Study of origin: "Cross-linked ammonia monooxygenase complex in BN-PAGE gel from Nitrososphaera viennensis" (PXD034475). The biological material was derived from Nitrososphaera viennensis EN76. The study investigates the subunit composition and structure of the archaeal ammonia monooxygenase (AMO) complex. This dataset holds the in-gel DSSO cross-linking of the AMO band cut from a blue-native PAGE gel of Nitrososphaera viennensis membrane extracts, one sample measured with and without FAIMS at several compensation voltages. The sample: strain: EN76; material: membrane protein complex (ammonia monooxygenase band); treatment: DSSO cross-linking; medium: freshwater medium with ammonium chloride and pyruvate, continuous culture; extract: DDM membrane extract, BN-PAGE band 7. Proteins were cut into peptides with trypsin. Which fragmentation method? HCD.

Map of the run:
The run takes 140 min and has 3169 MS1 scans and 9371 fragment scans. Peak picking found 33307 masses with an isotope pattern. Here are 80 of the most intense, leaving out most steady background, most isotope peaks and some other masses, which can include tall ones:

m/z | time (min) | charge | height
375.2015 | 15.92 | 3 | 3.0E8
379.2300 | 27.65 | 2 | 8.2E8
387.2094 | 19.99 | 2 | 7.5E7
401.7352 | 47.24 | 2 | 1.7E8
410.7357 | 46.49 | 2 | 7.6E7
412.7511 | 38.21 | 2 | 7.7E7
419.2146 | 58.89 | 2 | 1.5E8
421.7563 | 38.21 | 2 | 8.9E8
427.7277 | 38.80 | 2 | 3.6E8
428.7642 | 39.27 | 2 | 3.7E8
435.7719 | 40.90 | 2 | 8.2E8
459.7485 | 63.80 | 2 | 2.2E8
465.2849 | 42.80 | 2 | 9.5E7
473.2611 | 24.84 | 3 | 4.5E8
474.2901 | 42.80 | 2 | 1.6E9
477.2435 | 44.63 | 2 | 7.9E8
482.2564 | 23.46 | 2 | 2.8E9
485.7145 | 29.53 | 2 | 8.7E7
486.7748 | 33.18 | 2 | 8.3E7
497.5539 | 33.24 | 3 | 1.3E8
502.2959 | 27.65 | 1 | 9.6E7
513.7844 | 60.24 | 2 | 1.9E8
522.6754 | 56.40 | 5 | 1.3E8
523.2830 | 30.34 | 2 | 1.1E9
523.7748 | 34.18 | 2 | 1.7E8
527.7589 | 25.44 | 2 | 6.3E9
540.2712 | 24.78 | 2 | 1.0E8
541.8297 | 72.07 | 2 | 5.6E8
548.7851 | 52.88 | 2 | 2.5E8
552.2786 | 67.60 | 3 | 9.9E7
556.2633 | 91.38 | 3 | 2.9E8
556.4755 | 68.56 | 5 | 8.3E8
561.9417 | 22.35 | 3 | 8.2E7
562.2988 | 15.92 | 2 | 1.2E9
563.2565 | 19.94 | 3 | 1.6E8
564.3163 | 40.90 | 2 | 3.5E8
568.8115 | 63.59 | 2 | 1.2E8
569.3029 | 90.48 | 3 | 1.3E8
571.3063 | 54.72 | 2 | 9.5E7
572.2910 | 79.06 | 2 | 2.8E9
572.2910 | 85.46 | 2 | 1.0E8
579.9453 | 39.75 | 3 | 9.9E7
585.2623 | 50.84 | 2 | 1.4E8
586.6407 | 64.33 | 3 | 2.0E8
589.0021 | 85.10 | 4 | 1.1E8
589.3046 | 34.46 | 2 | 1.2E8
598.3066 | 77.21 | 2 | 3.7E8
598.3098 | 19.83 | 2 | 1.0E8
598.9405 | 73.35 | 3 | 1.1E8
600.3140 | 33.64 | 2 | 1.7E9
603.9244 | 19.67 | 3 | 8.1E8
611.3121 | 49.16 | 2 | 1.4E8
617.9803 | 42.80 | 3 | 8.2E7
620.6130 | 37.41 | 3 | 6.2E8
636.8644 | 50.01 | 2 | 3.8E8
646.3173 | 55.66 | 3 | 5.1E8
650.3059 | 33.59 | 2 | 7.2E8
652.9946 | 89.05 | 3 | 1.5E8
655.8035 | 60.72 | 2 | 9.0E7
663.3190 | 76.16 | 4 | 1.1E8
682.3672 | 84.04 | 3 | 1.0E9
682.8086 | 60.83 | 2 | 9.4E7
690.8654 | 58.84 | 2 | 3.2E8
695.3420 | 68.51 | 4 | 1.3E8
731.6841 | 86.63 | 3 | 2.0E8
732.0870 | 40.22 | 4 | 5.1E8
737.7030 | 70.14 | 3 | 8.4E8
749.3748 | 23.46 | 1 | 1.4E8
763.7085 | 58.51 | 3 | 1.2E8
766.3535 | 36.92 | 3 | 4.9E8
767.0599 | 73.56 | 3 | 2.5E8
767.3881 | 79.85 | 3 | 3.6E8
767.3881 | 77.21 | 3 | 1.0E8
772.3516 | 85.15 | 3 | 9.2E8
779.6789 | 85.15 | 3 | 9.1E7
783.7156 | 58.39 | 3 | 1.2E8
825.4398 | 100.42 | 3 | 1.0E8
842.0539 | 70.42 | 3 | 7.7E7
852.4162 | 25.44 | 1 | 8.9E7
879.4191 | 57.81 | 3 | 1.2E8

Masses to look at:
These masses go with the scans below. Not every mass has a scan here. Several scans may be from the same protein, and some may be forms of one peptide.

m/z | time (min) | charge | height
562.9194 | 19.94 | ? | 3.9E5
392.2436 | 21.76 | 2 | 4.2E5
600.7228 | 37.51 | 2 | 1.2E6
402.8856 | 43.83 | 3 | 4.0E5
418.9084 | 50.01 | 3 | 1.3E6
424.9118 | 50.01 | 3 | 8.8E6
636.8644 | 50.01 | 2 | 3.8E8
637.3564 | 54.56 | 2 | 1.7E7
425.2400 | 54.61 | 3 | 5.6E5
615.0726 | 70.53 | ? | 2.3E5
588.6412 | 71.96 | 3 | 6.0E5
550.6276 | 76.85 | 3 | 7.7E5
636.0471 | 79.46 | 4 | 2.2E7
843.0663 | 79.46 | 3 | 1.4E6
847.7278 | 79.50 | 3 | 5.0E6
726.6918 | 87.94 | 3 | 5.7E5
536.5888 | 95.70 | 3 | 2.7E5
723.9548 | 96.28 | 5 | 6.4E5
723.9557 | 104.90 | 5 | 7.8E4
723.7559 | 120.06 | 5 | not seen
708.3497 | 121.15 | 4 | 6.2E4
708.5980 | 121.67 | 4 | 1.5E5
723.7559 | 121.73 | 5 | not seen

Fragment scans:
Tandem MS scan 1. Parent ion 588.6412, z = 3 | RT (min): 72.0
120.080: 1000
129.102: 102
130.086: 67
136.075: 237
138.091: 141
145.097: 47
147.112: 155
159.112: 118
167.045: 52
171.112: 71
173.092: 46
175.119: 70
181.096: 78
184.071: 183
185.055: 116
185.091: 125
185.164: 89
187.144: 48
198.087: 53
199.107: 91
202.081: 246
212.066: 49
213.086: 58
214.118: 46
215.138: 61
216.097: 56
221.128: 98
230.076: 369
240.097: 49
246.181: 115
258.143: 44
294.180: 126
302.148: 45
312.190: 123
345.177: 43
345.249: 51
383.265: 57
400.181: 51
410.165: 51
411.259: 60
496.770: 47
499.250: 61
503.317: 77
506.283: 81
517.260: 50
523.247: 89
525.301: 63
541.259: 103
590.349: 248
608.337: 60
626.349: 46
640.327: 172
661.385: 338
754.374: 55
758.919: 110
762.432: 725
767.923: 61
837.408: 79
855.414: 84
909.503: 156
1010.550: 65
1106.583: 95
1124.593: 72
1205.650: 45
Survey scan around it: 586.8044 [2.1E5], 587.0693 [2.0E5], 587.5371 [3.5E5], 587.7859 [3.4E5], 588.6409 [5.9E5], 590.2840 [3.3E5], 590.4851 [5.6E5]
Proposed peptides:
  NDPTLVNTFTASSAVVK | 0.99
From: Uncharacterized protein (NVIE_016740, A0A060HS03)
Labelled peaks: 120.080: immonium F, 762.432: y8, 230.076: b2, 661.385: y7, 590.349: y6, 202.081: a2, 640.327: b6, 909.503: y9, 147.112: y1, 294.180: PTL-18 internal, 185.091: DP-28 internal, 312.190: PTL internal, 246.181: y2, 758.919: y15-18^2, 541.259: b5, 129.102: y1-18, 1106.583: y11-18, 199.107: PT internal, 523.247: b5-18, 855.414: b8, 837.408: b8-18, 181.096: PT-18 internal, 503.317: y5, 1124.593: y11, 171.112: AV internal, 130.086: y1-17, 1010.550: y10, 525.301: PTLVN internal, 767.923: y15^2, 215.138: TL internal, 411.259: PTLV internal, 213.086: DP internal, 216.097: NT internal, 754.374: b7, 198.087: NT-18 internal, 410.165: b4-18, 345.249: y3, 212.066: b2-18, 187.144: TL-28 internal, 145.097: TA-28 internal, 496.770: y10-18^2, 214.118: VN internal, 173.092: TA internal, 626.349: PTLVNT internal, 1205.650: y12-18, 258.143: SAV internal, 345.177: SSAV internal

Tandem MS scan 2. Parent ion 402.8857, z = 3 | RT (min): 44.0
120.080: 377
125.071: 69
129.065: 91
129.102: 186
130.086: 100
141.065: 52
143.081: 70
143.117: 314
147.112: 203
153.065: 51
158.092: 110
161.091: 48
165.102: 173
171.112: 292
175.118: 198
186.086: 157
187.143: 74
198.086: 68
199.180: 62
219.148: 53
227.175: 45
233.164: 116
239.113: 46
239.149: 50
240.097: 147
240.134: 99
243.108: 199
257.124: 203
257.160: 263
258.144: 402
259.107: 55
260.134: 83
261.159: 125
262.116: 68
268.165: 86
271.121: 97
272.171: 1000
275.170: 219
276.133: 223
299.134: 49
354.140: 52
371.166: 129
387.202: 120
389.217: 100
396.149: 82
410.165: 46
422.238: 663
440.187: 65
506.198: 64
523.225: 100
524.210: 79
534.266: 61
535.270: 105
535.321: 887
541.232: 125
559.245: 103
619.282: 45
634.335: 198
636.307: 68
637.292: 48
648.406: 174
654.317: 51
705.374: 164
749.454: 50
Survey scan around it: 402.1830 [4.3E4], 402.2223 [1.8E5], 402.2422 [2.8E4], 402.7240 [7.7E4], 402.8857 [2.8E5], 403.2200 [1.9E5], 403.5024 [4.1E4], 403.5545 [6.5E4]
Proposed peptides:
  GGQQSTILFQK | 0.99
From: Uncharacterized protein (NVIE_016740, A0A060HS03)
Labelled peaks: 535.321: y4, 422.238: y3, 258.144: y2-17, 120.080: immonium F, 257.160: y2-18, 275.170: y2, 147.112: y1, 243.108: b3, 129.102: y1-18, 648.406: y5, 371.166: b4, 541.232: b6-18, 559.245: b6, 389.217: LFQ internal, 130.086: y1-17, 268.165: y4^2, 440.187: b5-18, 354.140: b4-17, 654.317: b7-18, 749.454: y6

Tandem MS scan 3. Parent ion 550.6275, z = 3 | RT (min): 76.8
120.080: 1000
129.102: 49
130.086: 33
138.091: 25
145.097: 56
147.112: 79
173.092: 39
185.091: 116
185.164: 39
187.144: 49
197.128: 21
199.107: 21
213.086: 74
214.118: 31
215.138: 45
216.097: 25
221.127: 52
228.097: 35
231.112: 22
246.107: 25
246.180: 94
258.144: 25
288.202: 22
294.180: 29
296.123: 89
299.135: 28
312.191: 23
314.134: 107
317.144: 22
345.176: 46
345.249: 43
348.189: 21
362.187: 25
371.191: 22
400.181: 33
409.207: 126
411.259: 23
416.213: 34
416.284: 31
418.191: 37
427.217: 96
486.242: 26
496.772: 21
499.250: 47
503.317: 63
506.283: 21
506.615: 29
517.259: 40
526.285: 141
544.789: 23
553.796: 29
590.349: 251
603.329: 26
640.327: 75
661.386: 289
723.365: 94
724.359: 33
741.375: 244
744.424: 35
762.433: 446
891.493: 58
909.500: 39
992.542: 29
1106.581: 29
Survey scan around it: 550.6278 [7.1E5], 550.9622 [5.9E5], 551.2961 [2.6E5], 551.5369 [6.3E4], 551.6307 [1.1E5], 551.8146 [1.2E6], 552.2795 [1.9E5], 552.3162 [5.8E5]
Compared with scan 1, the neutral mass is about 114.04 Da lighter. The peaks in common include that scan's y1, y2, y3, y5, y6, y7, y8 and y9. Shifted by that mass: that scan's b5 to 427.217 (b4 here), b6 to 526.285 (b5 here), b7 to 640.327 (b6 here), b8 to 741.375 (b7 here).
Proposed peptides:
  DPTLVNTFTASSAVVK | 0.99
From: Uncharacterized protein (NVIE_016740, A0A060HS03)
Labelled peaks: 120.080: immonium F, 762.433: y8, 661.386: y7, 590.349: y6, 741.375: b7, 526.285: b5, 409.207: b4-18, 185.091: a2, 314.134: b3, 427.217: b4, 723.365: b7-18, 246.180: y2, 296.123: b3-18, 147.112: y1, 640.327: b6, 213.086: b2, 503.317: y5, 891.493: y9-18, 145.097: TA-28 internal, 187.144: TL-28 internal, 129.102: y1-18, 345.176: SSAV internal, 215.138: TL internal, 345.249: y3, 173.092: TA internal, 909.500: y9, 744.424: y8-18, 228.097: ASS-18 internal, 130.086: y1-17, 214.118: VN internal, 416.284: y4, 294.180: PTL-18 internal, 992.542: y10-18, 1106.581: y11-18, 553.796: y11-18^2, 603.329: y12-18^2, 216.097: NT internal, 258.144: SAV internal, 246.107: ASS internal, 312.191: PTL internal, 411.259: PTLV internal, 317.144: ASSA internal, 197.128: TL-18 internal, 199.107: PT internal, 496.772: y10-18^2

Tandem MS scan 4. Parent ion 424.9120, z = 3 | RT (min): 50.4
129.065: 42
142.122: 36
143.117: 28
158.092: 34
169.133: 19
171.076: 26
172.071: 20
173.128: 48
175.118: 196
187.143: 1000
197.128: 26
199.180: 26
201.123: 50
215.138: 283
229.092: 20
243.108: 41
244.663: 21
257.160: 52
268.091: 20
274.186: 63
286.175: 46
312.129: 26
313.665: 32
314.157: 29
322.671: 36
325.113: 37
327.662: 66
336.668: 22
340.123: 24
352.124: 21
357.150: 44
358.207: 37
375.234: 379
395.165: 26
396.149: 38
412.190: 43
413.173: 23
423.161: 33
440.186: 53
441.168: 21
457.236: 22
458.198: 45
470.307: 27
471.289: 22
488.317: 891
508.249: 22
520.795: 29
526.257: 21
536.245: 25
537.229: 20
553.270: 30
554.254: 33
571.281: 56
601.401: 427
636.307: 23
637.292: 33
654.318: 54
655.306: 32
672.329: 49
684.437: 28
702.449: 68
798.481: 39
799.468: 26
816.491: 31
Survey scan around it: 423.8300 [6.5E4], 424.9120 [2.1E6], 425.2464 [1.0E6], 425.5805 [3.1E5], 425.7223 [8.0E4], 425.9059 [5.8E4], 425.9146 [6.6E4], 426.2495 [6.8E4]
Proposed peptides:
  TIAGNNTLITVR | 0.99
From: Uncharacterized protein (NVIE_016740, A0A060HS03)
Labelled peaks: 187.143: a2, 488.317: y4, 601.401: y5, 375.234: y3, 215.138: b2, 175.118: y1, 702.449: y6, 274.186: y2, 571.281: b6, 654.318: b7-18, 257.160: y2-17, 201.123: TV internal, 672.329: b7, 173.128: TV-28 internal, 286.175: b3, 357.150: AGNN internal, 129.065: AG internal, 243.108: AGN internal, 798.481: y7-18, 358.207: y3-17, 158.092: y1-17, 554.254: b6-17, 655.306: b7-17, 816.491: y7, 553.270: b6-18, 520.795: y10-18^2, 684.437: y6-18, 470.307: y4-18, 197.128: b2-18, 799.468: y7-17, 457.236: b5, 471.289: y4-17, 244.663: y4^2, 172.071: GN internal, 229.092: NN internal

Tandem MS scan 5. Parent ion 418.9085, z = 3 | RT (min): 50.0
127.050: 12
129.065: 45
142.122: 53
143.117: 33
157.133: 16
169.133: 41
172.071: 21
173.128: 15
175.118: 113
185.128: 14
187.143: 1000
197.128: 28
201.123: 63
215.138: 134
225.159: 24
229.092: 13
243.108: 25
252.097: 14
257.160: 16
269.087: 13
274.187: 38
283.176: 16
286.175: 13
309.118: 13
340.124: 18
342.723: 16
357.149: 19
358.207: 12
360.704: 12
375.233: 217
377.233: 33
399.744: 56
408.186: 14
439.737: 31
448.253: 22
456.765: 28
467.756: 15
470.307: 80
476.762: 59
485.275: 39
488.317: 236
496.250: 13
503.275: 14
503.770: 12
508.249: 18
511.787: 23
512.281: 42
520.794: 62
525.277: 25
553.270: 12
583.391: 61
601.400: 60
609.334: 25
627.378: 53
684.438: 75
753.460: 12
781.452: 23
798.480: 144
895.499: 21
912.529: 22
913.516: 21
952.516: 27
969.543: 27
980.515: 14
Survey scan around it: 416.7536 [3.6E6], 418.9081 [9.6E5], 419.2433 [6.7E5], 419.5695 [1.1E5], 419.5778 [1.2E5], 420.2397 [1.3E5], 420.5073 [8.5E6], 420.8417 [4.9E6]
Relative to scan 4, the neutral mass is about 18.01 Da lighter. Recurring here: scan 4's b2, b3, y1, y2, y3, y4 and y5. Moved by the same mass: scan 4's y6 to 684.438, y7 to 798.480.
Proposed peptides:
  TIAGNNT(-18.01)LITVR | 0.90
From: Uncharacterized protein (NVIE_016740, A0A060HS03)
Labelled peaks: 187.143: a2, 488.317: y4, 375.233: y3, 798.480: y7, 215.138: b2, 175.118: y1, 470.307: y4-18, 684.438: y6, 201.123: TV internal, 520.794: y10^2, 583.391: y5-18, 601.400: y5, 476.762: y9-17^2, 399.744: y7^2, 129.065: AG internal, 512.281: y10-17^2, 485.275: y9^2, 274.187: y2, 197.128: b2-18, 456.765: y8^2, 969.543: y9, 952.516: y9-17, 243.108: AGN internal, 781.452: y7-17, 511.787: y10-18^2, 448.253: y8-17^2, 912.529: y8, 172.071: GN internal, 895.499: y8-17, 357.149: AGNN internal, 342.723: y6^2, 157.133: IA-28 internal, 257.160: y2-17, 173.128: TV-28 internal, 185.128: IA internal, 229.092: NN internal, 286.175: b3, 358.207: y3-17, 553.270: b6-18

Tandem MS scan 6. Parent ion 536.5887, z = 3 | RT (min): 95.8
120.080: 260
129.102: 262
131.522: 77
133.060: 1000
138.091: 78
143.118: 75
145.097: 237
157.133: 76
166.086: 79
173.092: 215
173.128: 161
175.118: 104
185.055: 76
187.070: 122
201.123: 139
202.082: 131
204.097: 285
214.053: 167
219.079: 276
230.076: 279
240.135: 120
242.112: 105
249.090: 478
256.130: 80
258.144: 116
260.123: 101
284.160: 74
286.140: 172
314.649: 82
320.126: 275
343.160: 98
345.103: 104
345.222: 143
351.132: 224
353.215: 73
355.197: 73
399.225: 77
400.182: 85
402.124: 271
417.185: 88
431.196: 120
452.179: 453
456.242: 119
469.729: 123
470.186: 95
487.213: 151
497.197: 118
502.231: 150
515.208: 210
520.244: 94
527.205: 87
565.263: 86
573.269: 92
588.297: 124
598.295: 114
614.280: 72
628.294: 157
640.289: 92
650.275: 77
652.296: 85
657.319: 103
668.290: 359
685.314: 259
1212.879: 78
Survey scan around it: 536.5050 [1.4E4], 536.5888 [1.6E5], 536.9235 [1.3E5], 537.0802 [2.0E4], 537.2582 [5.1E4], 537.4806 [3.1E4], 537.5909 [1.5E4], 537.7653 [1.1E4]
Proposed peptides:
  NDDGLLGVTASITM(+15.99)AN | 0.99
From: Uncharacterized protein (NVIE_016740, A0A060HS03)
Labelled peaks: 133.060: y1, 249.090: TM(+15.99) internal, 452.179: y4, 668.290: b7-17, 204.097: y2, 230.076: b2, 219.079: M(+15.99)A internal, 320.126: TM(+15.99)A internal, 402.124: b4, 685.314: b7, 145.097: TA-28 internal, 351.132: y3, 173.092: TA internal, 515.208: b5, 286.140: DGL internal, 173.128: VT-28 internal, 628.294: b6, 487.213: a5, 201.123: VT internal, 202.082: a2, 588.297: y6-64, 187.070: y2-17, 240.135: GVT-18 internal, 497.197: b5-18, 258.144: GVT internal, 242.112: TAS-18 internal, 345.103: b3, 657.319: a7, 260.123: TAS internal, 565.263: y5, 652.296: y6, 399.225: DGLL internal

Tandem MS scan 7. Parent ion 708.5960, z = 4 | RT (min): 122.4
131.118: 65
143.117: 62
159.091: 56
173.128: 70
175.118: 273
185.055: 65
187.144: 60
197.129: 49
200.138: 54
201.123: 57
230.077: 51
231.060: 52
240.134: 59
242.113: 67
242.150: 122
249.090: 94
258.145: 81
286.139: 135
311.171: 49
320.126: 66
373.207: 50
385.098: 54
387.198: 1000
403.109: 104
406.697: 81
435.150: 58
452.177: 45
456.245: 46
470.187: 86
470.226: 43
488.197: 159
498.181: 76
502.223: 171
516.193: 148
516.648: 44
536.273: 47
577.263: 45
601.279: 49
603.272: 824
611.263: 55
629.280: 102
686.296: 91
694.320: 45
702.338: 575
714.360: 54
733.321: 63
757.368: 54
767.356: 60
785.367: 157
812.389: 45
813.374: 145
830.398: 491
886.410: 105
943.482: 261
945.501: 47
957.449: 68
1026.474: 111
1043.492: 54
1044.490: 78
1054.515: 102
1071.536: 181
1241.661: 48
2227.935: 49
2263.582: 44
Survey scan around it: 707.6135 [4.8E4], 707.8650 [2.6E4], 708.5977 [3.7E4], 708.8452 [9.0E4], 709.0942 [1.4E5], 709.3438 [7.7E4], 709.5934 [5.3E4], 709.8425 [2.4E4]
Proposed peptides:
  N(+0.98)DDGLLGVTASITM(+15.99)ANGIQLQVTDPDR | 0.98
From: Uncharacterized protein (NVIE_016740, A0A060HS03)
Labelled peaks: 387.198: y3, 603.272: y5, 702.338: y6, 830.398: y7, 175.118: y1, 943.482: y8, 1071.536: y9, 502.223: y4, 488.197: a5, 785.367: b8, 516.193: b5, 813.374: y7-17, 286.139: DGL internal, 242.150: IQ internal, 1026.474: b11-18, 886.410: b9, 403.109: b4, 1054.515: y9-17, 629.280: b6, 249.090: TM(+15.99) internal, 686.296: b7, 406.697: y7-18^2, 258.145: GVT internal, 1044.490: b11, 498.181: b5-18, 173.128: VT-28 internal, 957.449: b10, 320.126: TM(+15.99)A internal, 767.356: b8-18, 240.134: GVT-18 internal, 201.123: VT internal, 611.263: b6-18, 757.368: a8, 385.098: b4-18, 231.060: b2, 373.207: TASI internal, 601.279: a6, 536.273: y9^2, 812.389: y7-18

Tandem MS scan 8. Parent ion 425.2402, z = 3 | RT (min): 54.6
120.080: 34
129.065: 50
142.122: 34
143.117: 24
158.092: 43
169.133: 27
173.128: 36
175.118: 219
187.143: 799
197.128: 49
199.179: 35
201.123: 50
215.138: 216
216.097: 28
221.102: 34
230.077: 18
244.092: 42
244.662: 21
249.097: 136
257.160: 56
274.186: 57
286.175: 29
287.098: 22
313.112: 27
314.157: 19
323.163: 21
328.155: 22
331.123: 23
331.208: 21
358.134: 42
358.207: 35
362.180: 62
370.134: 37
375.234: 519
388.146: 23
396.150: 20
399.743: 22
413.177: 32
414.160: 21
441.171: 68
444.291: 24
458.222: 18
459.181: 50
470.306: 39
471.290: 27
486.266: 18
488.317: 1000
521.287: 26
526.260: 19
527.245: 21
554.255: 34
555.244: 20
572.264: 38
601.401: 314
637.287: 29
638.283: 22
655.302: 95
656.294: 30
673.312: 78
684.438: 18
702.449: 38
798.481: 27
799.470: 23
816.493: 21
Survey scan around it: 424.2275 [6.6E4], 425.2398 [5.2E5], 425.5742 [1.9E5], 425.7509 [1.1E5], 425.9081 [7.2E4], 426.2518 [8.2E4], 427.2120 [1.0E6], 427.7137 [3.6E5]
Relative to scan 4, the neutral mass is about 0.98 Da heavier. Recurring here: that scan's y1, y2, y3, y4, y4^2, y5, y6 and y7. Shifted by that mass: that scan's b5 to 458.222, b6 to 572.264, b7 to 673.312.
Proposed peptides:
  TIAGN(+0.98)NTLITVR | 0.95
From: Uncharacterized protein (NVIE_016740, A0A060HS03)
Labelled peaks: 488.317: y4, 187.143: a2, 375.234: y3, 601.401: y5, 175.118: y1, 215.138: b2, 655.302: b7-18, 673.312: b7, 274.186: y2, 257.160: y2-17, 129.065: AG internal, 201.123: TV internal, 197.128: b2-18, 158.092: y1-17, 244.092: AGN(+0.98) internal, 358.134: AGN(+0.98)N internal, 470.306: y4-18, 702.449: y6, 572.264: b6, 173.128: TV-28 internal, 358.207: y3-17, 554.255: b6-18, 286.175: b3, 216.097: NT internal, 798.481: y7-18, 313.112: N(+0.98)NT-18 internal, 471.290: y4-17, 521.287: y10-18^2, 331.123: N(+0.98)NT internal, 388.146: GN(+0.98)NT internal, 799.470: y7-17, 287.098: GN(+0.98)N internal, 399.743: y7-18^2, 816.493: y7, 244.662: y4^2, 555.244: b6-17, 458.222: b5, 684.438: y6-18, 230.077: N(+0.98)N internal

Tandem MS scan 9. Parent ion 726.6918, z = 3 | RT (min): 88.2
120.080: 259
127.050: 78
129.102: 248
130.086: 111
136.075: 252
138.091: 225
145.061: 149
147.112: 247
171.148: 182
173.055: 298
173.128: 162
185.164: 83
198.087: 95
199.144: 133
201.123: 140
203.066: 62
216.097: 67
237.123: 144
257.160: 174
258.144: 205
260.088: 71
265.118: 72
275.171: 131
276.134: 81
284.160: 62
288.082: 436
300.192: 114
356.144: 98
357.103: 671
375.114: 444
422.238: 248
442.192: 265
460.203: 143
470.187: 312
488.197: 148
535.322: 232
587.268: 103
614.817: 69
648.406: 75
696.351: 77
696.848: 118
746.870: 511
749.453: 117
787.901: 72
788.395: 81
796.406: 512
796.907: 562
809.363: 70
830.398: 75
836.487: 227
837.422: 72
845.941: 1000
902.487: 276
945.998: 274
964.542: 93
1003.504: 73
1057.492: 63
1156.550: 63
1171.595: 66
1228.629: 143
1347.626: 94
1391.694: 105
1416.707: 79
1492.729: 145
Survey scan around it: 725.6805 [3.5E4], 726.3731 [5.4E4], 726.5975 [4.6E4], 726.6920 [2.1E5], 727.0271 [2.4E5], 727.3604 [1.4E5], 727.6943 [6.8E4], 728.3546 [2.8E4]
Proposed peptides: unknown

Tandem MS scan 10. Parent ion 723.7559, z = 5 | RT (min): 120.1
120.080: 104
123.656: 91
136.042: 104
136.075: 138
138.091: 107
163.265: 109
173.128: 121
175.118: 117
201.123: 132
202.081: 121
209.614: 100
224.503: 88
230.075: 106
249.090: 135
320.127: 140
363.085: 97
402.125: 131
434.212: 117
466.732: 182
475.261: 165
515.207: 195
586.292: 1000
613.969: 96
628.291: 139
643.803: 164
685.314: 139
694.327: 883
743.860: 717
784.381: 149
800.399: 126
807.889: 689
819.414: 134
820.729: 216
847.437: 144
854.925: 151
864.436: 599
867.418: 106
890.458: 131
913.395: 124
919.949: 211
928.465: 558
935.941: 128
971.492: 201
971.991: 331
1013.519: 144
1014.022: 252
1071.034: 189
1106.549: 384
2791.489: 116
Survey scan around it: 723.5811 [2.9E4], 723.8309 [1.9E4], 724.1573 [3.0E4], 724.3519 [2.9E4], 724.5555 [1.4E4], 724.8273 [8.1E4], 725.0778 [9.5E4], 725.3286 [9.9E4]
Compared with scan 6, the neutral mass is about 2007.00 Da heavier. Shared peaks include that scan's b2, b4, b5, b6 and b7.
Proposed peptides:
  NDDGLLGVTASITM(+15.99)ANGIQLQVTDPDRNVDTAQR | 0.90
From: Uncharacterized protein (NVIE_016740, A0A060HS03)
Labelled peaks: 586.292: y10^2, 694.327: y12^2, 743.860: y13^2, 807.889: y14^2, 864.436: y15^2, 928.465: y16^2, 1014.022: y18^2 13C, 919.949: y16-17^2, 515.207: b5, 475.261: y4, 643.803: y11^2, 784.381: b8, 1013.519: y18^2, 320.127: TM(+15.99)A internal, 685.314: b7, 628.291: b6, 249.090: TM(+15.99) internal, 201.123: VT internal, 402.125: b4, 173.128: VT-28 internal, 202.081: a2, 175.118: y1, 230.075: b2, 867.418: b9-18

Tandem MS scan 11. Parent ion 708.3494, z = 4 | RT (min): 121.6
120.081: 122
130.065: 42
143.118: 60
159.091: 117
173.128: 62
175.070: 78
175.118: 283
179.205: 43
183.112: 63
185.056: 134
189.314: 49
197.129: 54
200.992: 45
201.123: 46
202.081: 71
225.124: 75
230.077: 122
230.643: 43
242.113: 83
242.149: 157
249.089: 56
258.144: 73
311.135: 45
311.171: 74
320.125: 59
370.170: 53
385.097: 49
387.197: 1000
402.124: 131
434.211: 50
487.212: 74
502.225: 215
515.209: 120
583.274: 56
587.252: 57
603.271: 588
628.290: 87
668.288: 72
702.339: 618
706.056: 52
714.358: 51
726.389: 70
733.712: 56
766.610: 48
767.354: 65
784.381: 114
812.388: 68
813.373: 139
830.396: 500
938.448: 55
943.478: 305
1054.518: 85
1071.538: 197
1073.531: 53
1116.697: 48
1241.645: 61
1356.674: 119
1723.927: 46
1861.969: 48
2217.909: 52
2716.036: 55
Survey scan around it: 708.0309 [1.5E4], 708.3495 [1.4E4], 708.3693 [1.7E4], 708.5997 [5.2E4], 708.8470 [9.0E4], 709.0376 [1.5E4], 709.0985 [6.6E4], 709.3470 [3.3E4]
Against scan 7, the neutral mass is about 0.99 Da lighter. Recurring here: that scan's y1, y3, y4, y5, y6, y7, y8 and y9. Moved by the same mass: scan 7's b2 to 230.077, b4 to 402.124, b5 to 515.209, b6 to 628.290, b8 to 784.381.
Proposed peptides:
  NDDGLLGVTASITM(+15.99)ANGIQLQVTDPDR | 0.99
From: Uncharacterized protein (NVIE_016740, A0A060HS03)
Labelled peaks: 387.197: y3, 702.339: y6, 603.271: y5, 830.396: y7, 943.478: y8, 175.118: y1, 502.225: y4, 1071.538: y9, 242.149: IQ internal, 813.373: y7-17, 402.124: b4, 230.077: b2, 515.209: b5, 784.381: b8, 628.290: b6, 1054.518: y9-17, 487.212: a5, 258.144: GVT internal, 668.288: b7-17, 202.081: a2, 812.388: y7-18, 767.354: b8-17, 183.112: VT-18 internal, 173.128: VT-28 internal, 1241.645: y11, 320.125: TM(+15.99)A internal, 249.089: TM(+15.99) internal, 938.448: b10-18, 370.170: y3-17, 1073.531: y20^2, 385.097: b4-17, 201.123: VT internal

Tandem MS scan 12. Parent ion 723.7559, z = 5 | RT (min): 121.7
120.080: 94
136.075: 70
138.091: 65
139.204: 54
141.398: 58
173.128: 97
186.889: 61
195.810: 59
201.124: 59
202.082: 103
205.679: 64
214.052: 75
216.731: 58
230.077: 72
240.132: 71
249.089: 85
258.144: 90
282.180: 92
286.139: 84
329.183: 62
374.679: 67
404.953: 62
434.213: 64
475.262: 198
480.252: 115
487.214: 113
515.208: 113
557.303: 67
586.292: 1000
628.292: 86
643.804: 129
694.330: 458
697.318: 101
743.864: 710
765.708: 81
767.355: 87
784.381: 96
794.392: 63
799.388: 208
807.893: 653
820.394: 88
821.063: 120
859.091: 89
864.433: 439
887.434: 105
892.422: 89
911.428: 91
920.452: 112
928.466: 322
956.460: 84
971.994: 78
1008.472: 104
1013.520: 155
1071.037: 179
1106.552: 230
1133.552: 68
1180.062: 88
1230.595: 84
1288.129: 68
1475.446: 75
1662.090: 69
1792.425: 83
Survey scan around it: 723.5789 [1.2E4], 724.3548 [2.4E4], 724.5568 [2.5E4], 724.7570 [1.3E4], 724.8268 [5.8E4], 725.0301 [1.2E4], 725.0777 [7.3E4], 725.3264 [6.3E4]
Same precursor as scan 10, but 2 min later. Shared peaks include scan 10's y10^2, y11^2, y12^2, y13^2, y14^2, y15^2, y16^2 and y18^2.
Proposed peptides:
  NDDGLLGVTASITM(+15.99)ANGIQLQVTDPDRNVDTAQR | 0.90
From: Uncharacterized protein (NVIE_016740, A0A060HS03)
Labelled peaks: 586.292: y10^2, 743.864: y13^2, 807.893: y14^2, 694.330: y12^2, 864.433: y15^2, 928.466: y16^2, 799.388: y14-17^2, 475.262: y4, 1013.520: y18^2, 643.804: y11^2, 480.252: y8^2, 487.214: a5, 515.208: b5, 202.082: a2, 173.128: VT-28 internal, 784.381: b8, 258.144: GVT internal, 820.394: y22^3, 767.355: b8-17, 628.292: b6, 249.089: TM(+15.99) internal, 956.460: b10, 286.139: DGL internal, 230.077: b2, 240.132: GVT-18 internal, 329.183: QVT internal, 201.124: VT internal

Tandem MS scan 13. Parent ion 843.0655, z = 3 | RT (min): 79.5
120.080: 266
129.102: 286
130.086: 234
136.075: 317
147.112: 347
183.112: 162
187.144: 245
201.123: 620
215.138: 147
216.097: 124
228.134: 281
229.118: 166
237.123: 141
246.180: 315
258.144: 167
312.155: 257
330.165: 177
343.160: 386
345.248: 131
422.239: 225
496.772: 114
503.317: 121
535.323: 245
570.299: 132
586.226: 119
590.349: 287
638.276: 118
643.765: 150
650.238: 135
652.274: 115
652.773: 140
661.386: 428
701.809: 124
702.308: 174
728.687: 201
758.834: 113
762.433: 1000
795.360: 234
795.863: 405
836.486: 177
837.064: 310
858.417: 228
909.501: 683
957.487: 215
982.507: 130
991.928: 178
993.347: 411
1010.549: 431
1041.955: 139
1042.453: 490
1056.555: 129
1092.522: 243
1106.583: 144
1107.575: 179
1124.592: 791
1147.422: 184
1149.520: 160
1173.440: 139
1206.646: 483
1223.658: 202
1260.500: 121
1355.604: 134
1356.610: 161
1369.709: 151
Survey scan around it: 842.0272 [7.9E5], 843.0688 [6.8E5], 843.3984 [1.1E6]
Relative to scan 1, the neutral mass is about 763.27 Da heavier. Shared peaks include that scan's y3, y5, y6, y7, y8, y9, y10 and y11. Moved by the same mass: scan 1's b2 to 993.347 (b9 here).
Proposed peptides:
  INDPDANNDPTLVNTFTASSAVVK with an aluminium ion in place of three protons (+23.958 Da) (unlocalised) | 0.90
From: Uncharacterized protein (NVIE_016740, A0A060HS03)
Labelled peaks: 762.433: y8, 1124.592: y11, 909.501: y9, 1010.549: y10, 661.386: y7, 993.347: b9, 343.160: b3, 147.112: y1, 246.180: y2, 837.064: prec-18^3, 590.349: y6, 129.102: y1-18, 228.134: b2, 120.080: immonium F, 187.144: TL-28 internal, 130.086: y1-17, 1223.658: y12, 1107.575: y11-17, 258.144: SAV internal, 215.138: TL internal, 1106.583: y11-18, 1173.440: b11-18, 650.238: b6, 345.248: y3, 216.097: NT internal, 503.317: y5, 496.772: y10-18^2

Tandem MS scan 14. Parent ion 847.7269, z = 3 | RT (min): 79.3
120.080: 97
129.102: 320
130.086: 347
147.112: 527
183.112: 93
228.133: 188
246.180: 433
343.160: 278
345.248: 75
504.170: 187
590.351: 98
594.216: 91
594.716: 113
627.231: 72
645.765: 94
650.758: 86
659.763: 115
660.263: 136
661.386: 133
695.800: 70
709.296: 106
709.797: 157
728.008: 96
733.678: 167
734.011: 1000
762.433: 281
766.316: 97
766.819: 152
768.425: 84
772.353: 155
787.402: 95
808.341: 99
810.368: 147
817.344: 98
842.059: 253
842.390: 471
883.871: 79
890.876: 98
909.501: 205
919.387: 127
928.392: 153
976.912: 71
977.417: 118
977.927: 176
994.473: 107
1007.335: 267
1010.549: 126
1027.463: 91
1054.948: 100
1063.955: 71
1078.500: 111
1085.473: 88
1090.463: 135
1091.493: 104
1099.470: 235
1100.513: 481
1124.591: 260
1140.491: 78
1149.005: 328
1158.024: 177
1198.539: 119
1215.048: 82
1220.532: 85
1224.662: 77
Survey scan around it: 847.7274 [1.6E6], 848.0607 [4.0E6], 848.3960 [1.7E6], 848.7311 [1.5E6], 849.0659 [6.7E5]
Compared with scan 13, the neutral mass is about 13.98 Da heavier. Recurring here: scan 13's y2, y3, y6, y7, y8, y9, y10 and y11. Shifted by that mass: scan 13's b9 to 1007.335.
Proposed peptides:
  INDPDANNDPTLVNTFTASSAVVK plus a calcium ion in place of two protons (+37.947 Da), site not determined | 0.90
From: Uncharacterized protein (NVIE_016740, A0A060HS03)
Labelled peaks: 147.112: y1, 842.390: prec-17^3 13C, 246.180: y2, 130.086: y1-17, 1149.005: y22-17^2, 129.102: y1-18, 762.433: y8, 343.160: b3, 1007.335: b9, 1124.591: y11, 842.059: prec-17^3, 909.501: y9, 228.133: b2, 733.678: y21^3, 661.386: y7, 1010.549: y10, 1091.493: y21-17^2, 590.351: y6, 120.080: immonium F, 345.248: y3

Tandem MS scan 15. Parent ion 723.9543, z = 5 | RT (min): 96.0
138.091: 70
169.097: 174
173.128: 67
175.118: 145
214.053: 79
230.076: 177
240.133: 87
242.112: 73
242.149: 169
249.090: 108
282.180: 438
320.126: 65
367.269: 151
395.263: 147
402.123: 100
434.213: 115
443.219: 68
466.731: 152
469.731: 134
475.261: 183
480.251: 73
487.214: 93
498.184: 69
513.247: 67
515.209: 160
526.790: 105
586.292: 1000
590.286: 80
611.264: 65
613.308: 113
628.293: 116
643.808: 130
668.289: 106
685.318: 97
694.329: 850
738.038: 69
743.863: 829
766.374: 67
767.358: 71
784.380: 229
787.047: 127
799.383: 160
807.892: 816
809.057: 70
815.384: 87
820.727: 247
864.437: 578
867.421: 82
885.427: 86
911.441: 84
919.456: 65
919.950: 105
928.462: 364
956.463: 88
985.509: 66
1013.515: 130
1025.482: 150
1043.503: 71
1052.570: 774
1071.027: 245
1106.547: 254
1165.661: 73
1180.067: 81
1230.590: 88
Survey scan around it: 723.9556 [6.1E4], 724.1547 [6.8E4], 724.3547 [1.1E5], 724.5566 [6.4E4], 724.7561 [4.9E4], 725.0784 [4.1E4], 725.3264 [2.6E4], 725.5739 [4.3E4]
Against scan 10, this peptide measures about 0.99 Da heavier. Shared peaks include scan 10's y10^2, y11^2, y12^2, y13^2, y14^2, y15^2, y16^2 and y18^2.
Proposed peptides:
  NDDGLLGVTASITM(+15.99)AN(+0.98)GIQLQVTDPDRNVDTAQR | 0.99
From: Uncharacterized protein (NVIE_016740, A0A060HS03)
Labelled peaks: 586.292: y10^2, 694.329: y12^2, 743.863: y13^2, 807.892: y14^2, 864.437: y15^2, 928.462: y16^2, 1106.547: y20^2, 820.727: y22^3, 1071.027: y19^2, 784.380: b8, 475.261: y4, 230.076: b2, 242.149: IQ internal, 799.383: y14-17^2, 515.209: b5, 1025.482: b11-18, 175.118: y1, 643.808: y11^2, 1013.515: y18^2, 787.047: y21^3, 628.293: b6, 249.090: TM(+15.99) internal, 668.289: b7-17, 919.950: y16-17^2, 402.123: b4, 685.318: b7, 487.214: a5, 956.463: b10, 1230.590: y22^2, 885.427: b9, 867.421: b9-18, 1180.067: y21^2, 590.286: y5, 480.251: y8^2, 767.358: b8-17, 1043.503: b11, 498.184: b5-17, 738.038: y20^3, 766.374: b8-18, 611.264: b6-17, 919.456: y16-18^2, 320.126: TM(+15.99)A internal

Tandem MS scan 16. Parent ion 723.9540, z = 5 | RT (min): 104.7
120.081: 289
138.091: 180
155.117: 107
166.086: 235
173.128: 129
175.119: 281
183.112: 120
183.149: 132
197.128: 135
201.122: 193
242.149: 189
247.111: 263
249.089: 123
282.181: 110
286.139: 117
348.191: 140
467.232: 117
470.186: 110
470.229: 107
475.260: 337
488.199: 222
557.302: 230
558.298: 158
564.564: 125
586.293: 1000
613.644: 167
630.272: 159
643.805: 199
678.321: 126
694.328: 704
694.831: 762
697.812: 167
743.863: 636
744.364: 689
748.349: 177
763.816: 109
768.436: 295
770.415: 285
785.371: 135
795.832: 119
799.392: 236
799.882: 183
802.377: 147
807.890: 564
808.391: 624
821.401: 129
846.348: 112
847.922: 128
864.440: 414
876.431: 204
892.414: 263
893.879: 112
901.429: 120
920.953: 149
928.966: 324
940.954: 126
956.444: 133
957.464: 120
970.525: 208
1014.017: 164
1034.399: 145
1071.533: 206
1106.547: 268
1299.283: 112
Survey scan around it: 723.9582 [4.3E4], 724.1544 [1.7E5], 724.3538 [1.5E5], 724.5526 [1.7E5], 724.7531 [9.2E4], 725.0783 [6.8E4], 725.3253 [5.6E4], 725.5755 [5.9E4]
The same precursor as scan 15, but 9 min later. A modification may sit on another residue here, which would move the fragments between the two sites. Recurring here: that scan's y4, y10^2, y11^2, y12^2, y13^2, y14^2, y15^2 and y20^2.
Proposed peptides:
  NDDGLLGVTASITM(+15.99)ANGIQ(+0.98)LQVTDPDRNVDTAQR | 0.55
  NDDGLLGVTASITM(+15.99)AN(+0.98)GIQLQVTDPDRNVDTAQR | 0.30
Positional isomers that this scan does not fully resolve.
From: Uncharacterized protein (NVIE_016740, A0A060HS03)
Labelled peaks for the leading candidate: 586.293: y10^2, 694.831: y12^2 13C, 694.328: y12^2, 744.364: y13^2 13C, 743.863: y13^2, 808.391: y14^2 13C, 807.890: y14^2, 864.440: y15^2, 475.260: y4, 175.119: y1, 1106.547: y20^2, 643.805: y11^2, 1014.017: y18^2, 286.139: DGL internal

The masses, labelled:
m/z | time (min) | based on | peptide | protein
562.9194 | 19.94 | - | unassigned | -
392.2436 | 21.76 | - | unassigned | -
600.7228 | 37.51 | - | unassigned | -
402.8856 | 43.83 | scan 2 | GGQQSTILFQK | Uncharacterized protein (A0A060HS03)
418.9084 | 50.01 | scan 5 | TIAGNNT(-18.01)LITVR | Uncharacterized protein (A0A060HS03)
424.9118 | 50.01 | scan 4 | TIAGNNTLITVR | Uncharacterized protein (A0A060HS03)
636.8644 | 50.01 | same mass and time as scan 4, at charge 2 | TIAGNNTLITVR | Uncharacterized protein (A0A060HS03)
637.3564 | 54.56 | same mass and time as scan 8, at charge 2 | TIAGN(+0.98)NTLITVR | Uncharacterized protein (A0A060HS03)
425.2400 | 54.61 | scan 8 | TIAGN(+0.98)NTLITVR | Uncharacterized protein (A0A060HS03)
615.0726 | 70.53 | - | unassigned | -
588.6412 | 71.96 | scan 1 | NDPTLVNTFTASSAVVK | Uncharacterized protein (A0A060HS03)
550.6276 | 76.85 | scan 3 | DPTLVNTFTASSAVVK | Uncharacterized protein (A0A060HS03)
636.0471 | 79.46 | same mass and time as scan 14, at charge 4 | INDPDANNDPTLVNTFTASSAVVK plus a calcium ion in place of two protons (+37.947 Da), site not determined | Uncharacterized protein (A0A060HS03)
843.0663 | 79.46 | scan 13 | INDPDANNDPTLVNTFTASSAVVK, carrying an aluminium ion in place of three protons (+23.958 Da) at an undetermined site | Uncharacterized protein (A0A060HS03)
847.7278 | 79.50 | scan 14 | INDPDANNDPTLVNTFTASSAVVK with a calcium ion in place of two protons (+37.947 Da) (unlocalised) | Uncharacterized protein (A0A060HS03)
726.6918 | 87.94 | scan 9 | unassigned | -
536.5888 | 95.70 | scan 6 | NDDGLLGVTASITM(+15.99)AN | Uncharacterized protein (A0A060HS03)
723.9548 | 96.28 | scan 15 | NDDGLLGVTASITM(+15.99)AN(+0.98)GIQLQVTDPDRNVDTAQR | Uncharacterized protein (A0A060HS03)
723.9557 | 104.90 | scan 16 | NDDGLLGVTASITM(+15.99)ANGIQ(+0.98)LQVTDPDRNVDTAQR (site uncertain) | Uncharacterized protein (A0A060HS03)
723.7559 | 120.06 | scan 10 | NDDGLLGVTASITM(+15.99)ANGIQLQVTDPDRNVDTAQR | Uncharacterized protein (A0A060HS03)
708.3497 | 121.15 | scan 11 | NDDGLLGVTASITM(+15.99)ANGIQLQVTDPDR | Uncharacterized protein (A0A060HS03)
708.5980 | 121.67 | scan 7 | N(+0.98)DDGLLGVTASITM(+15.99)ANGIQLQVTDPDR | Uncharacterized protein (A0A060HS03)
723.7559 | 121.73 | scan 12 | NDDGLLGVTASITM(+15.99)ANGIQLQVTDPDRNVDTAQR | Uncharacterized protein (A0A060HS03)

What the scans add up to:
- Scans 1, 2, 3, 4, 5, 6, 7, 8, 10, 11, 12, 13, 14, 15 and 16: 8 peptides of Uncharacterized protein (NVIE_016740, A0A060HS03). These scans cover residues 180-190, 200-235 and 328-361 of its 1202 residues.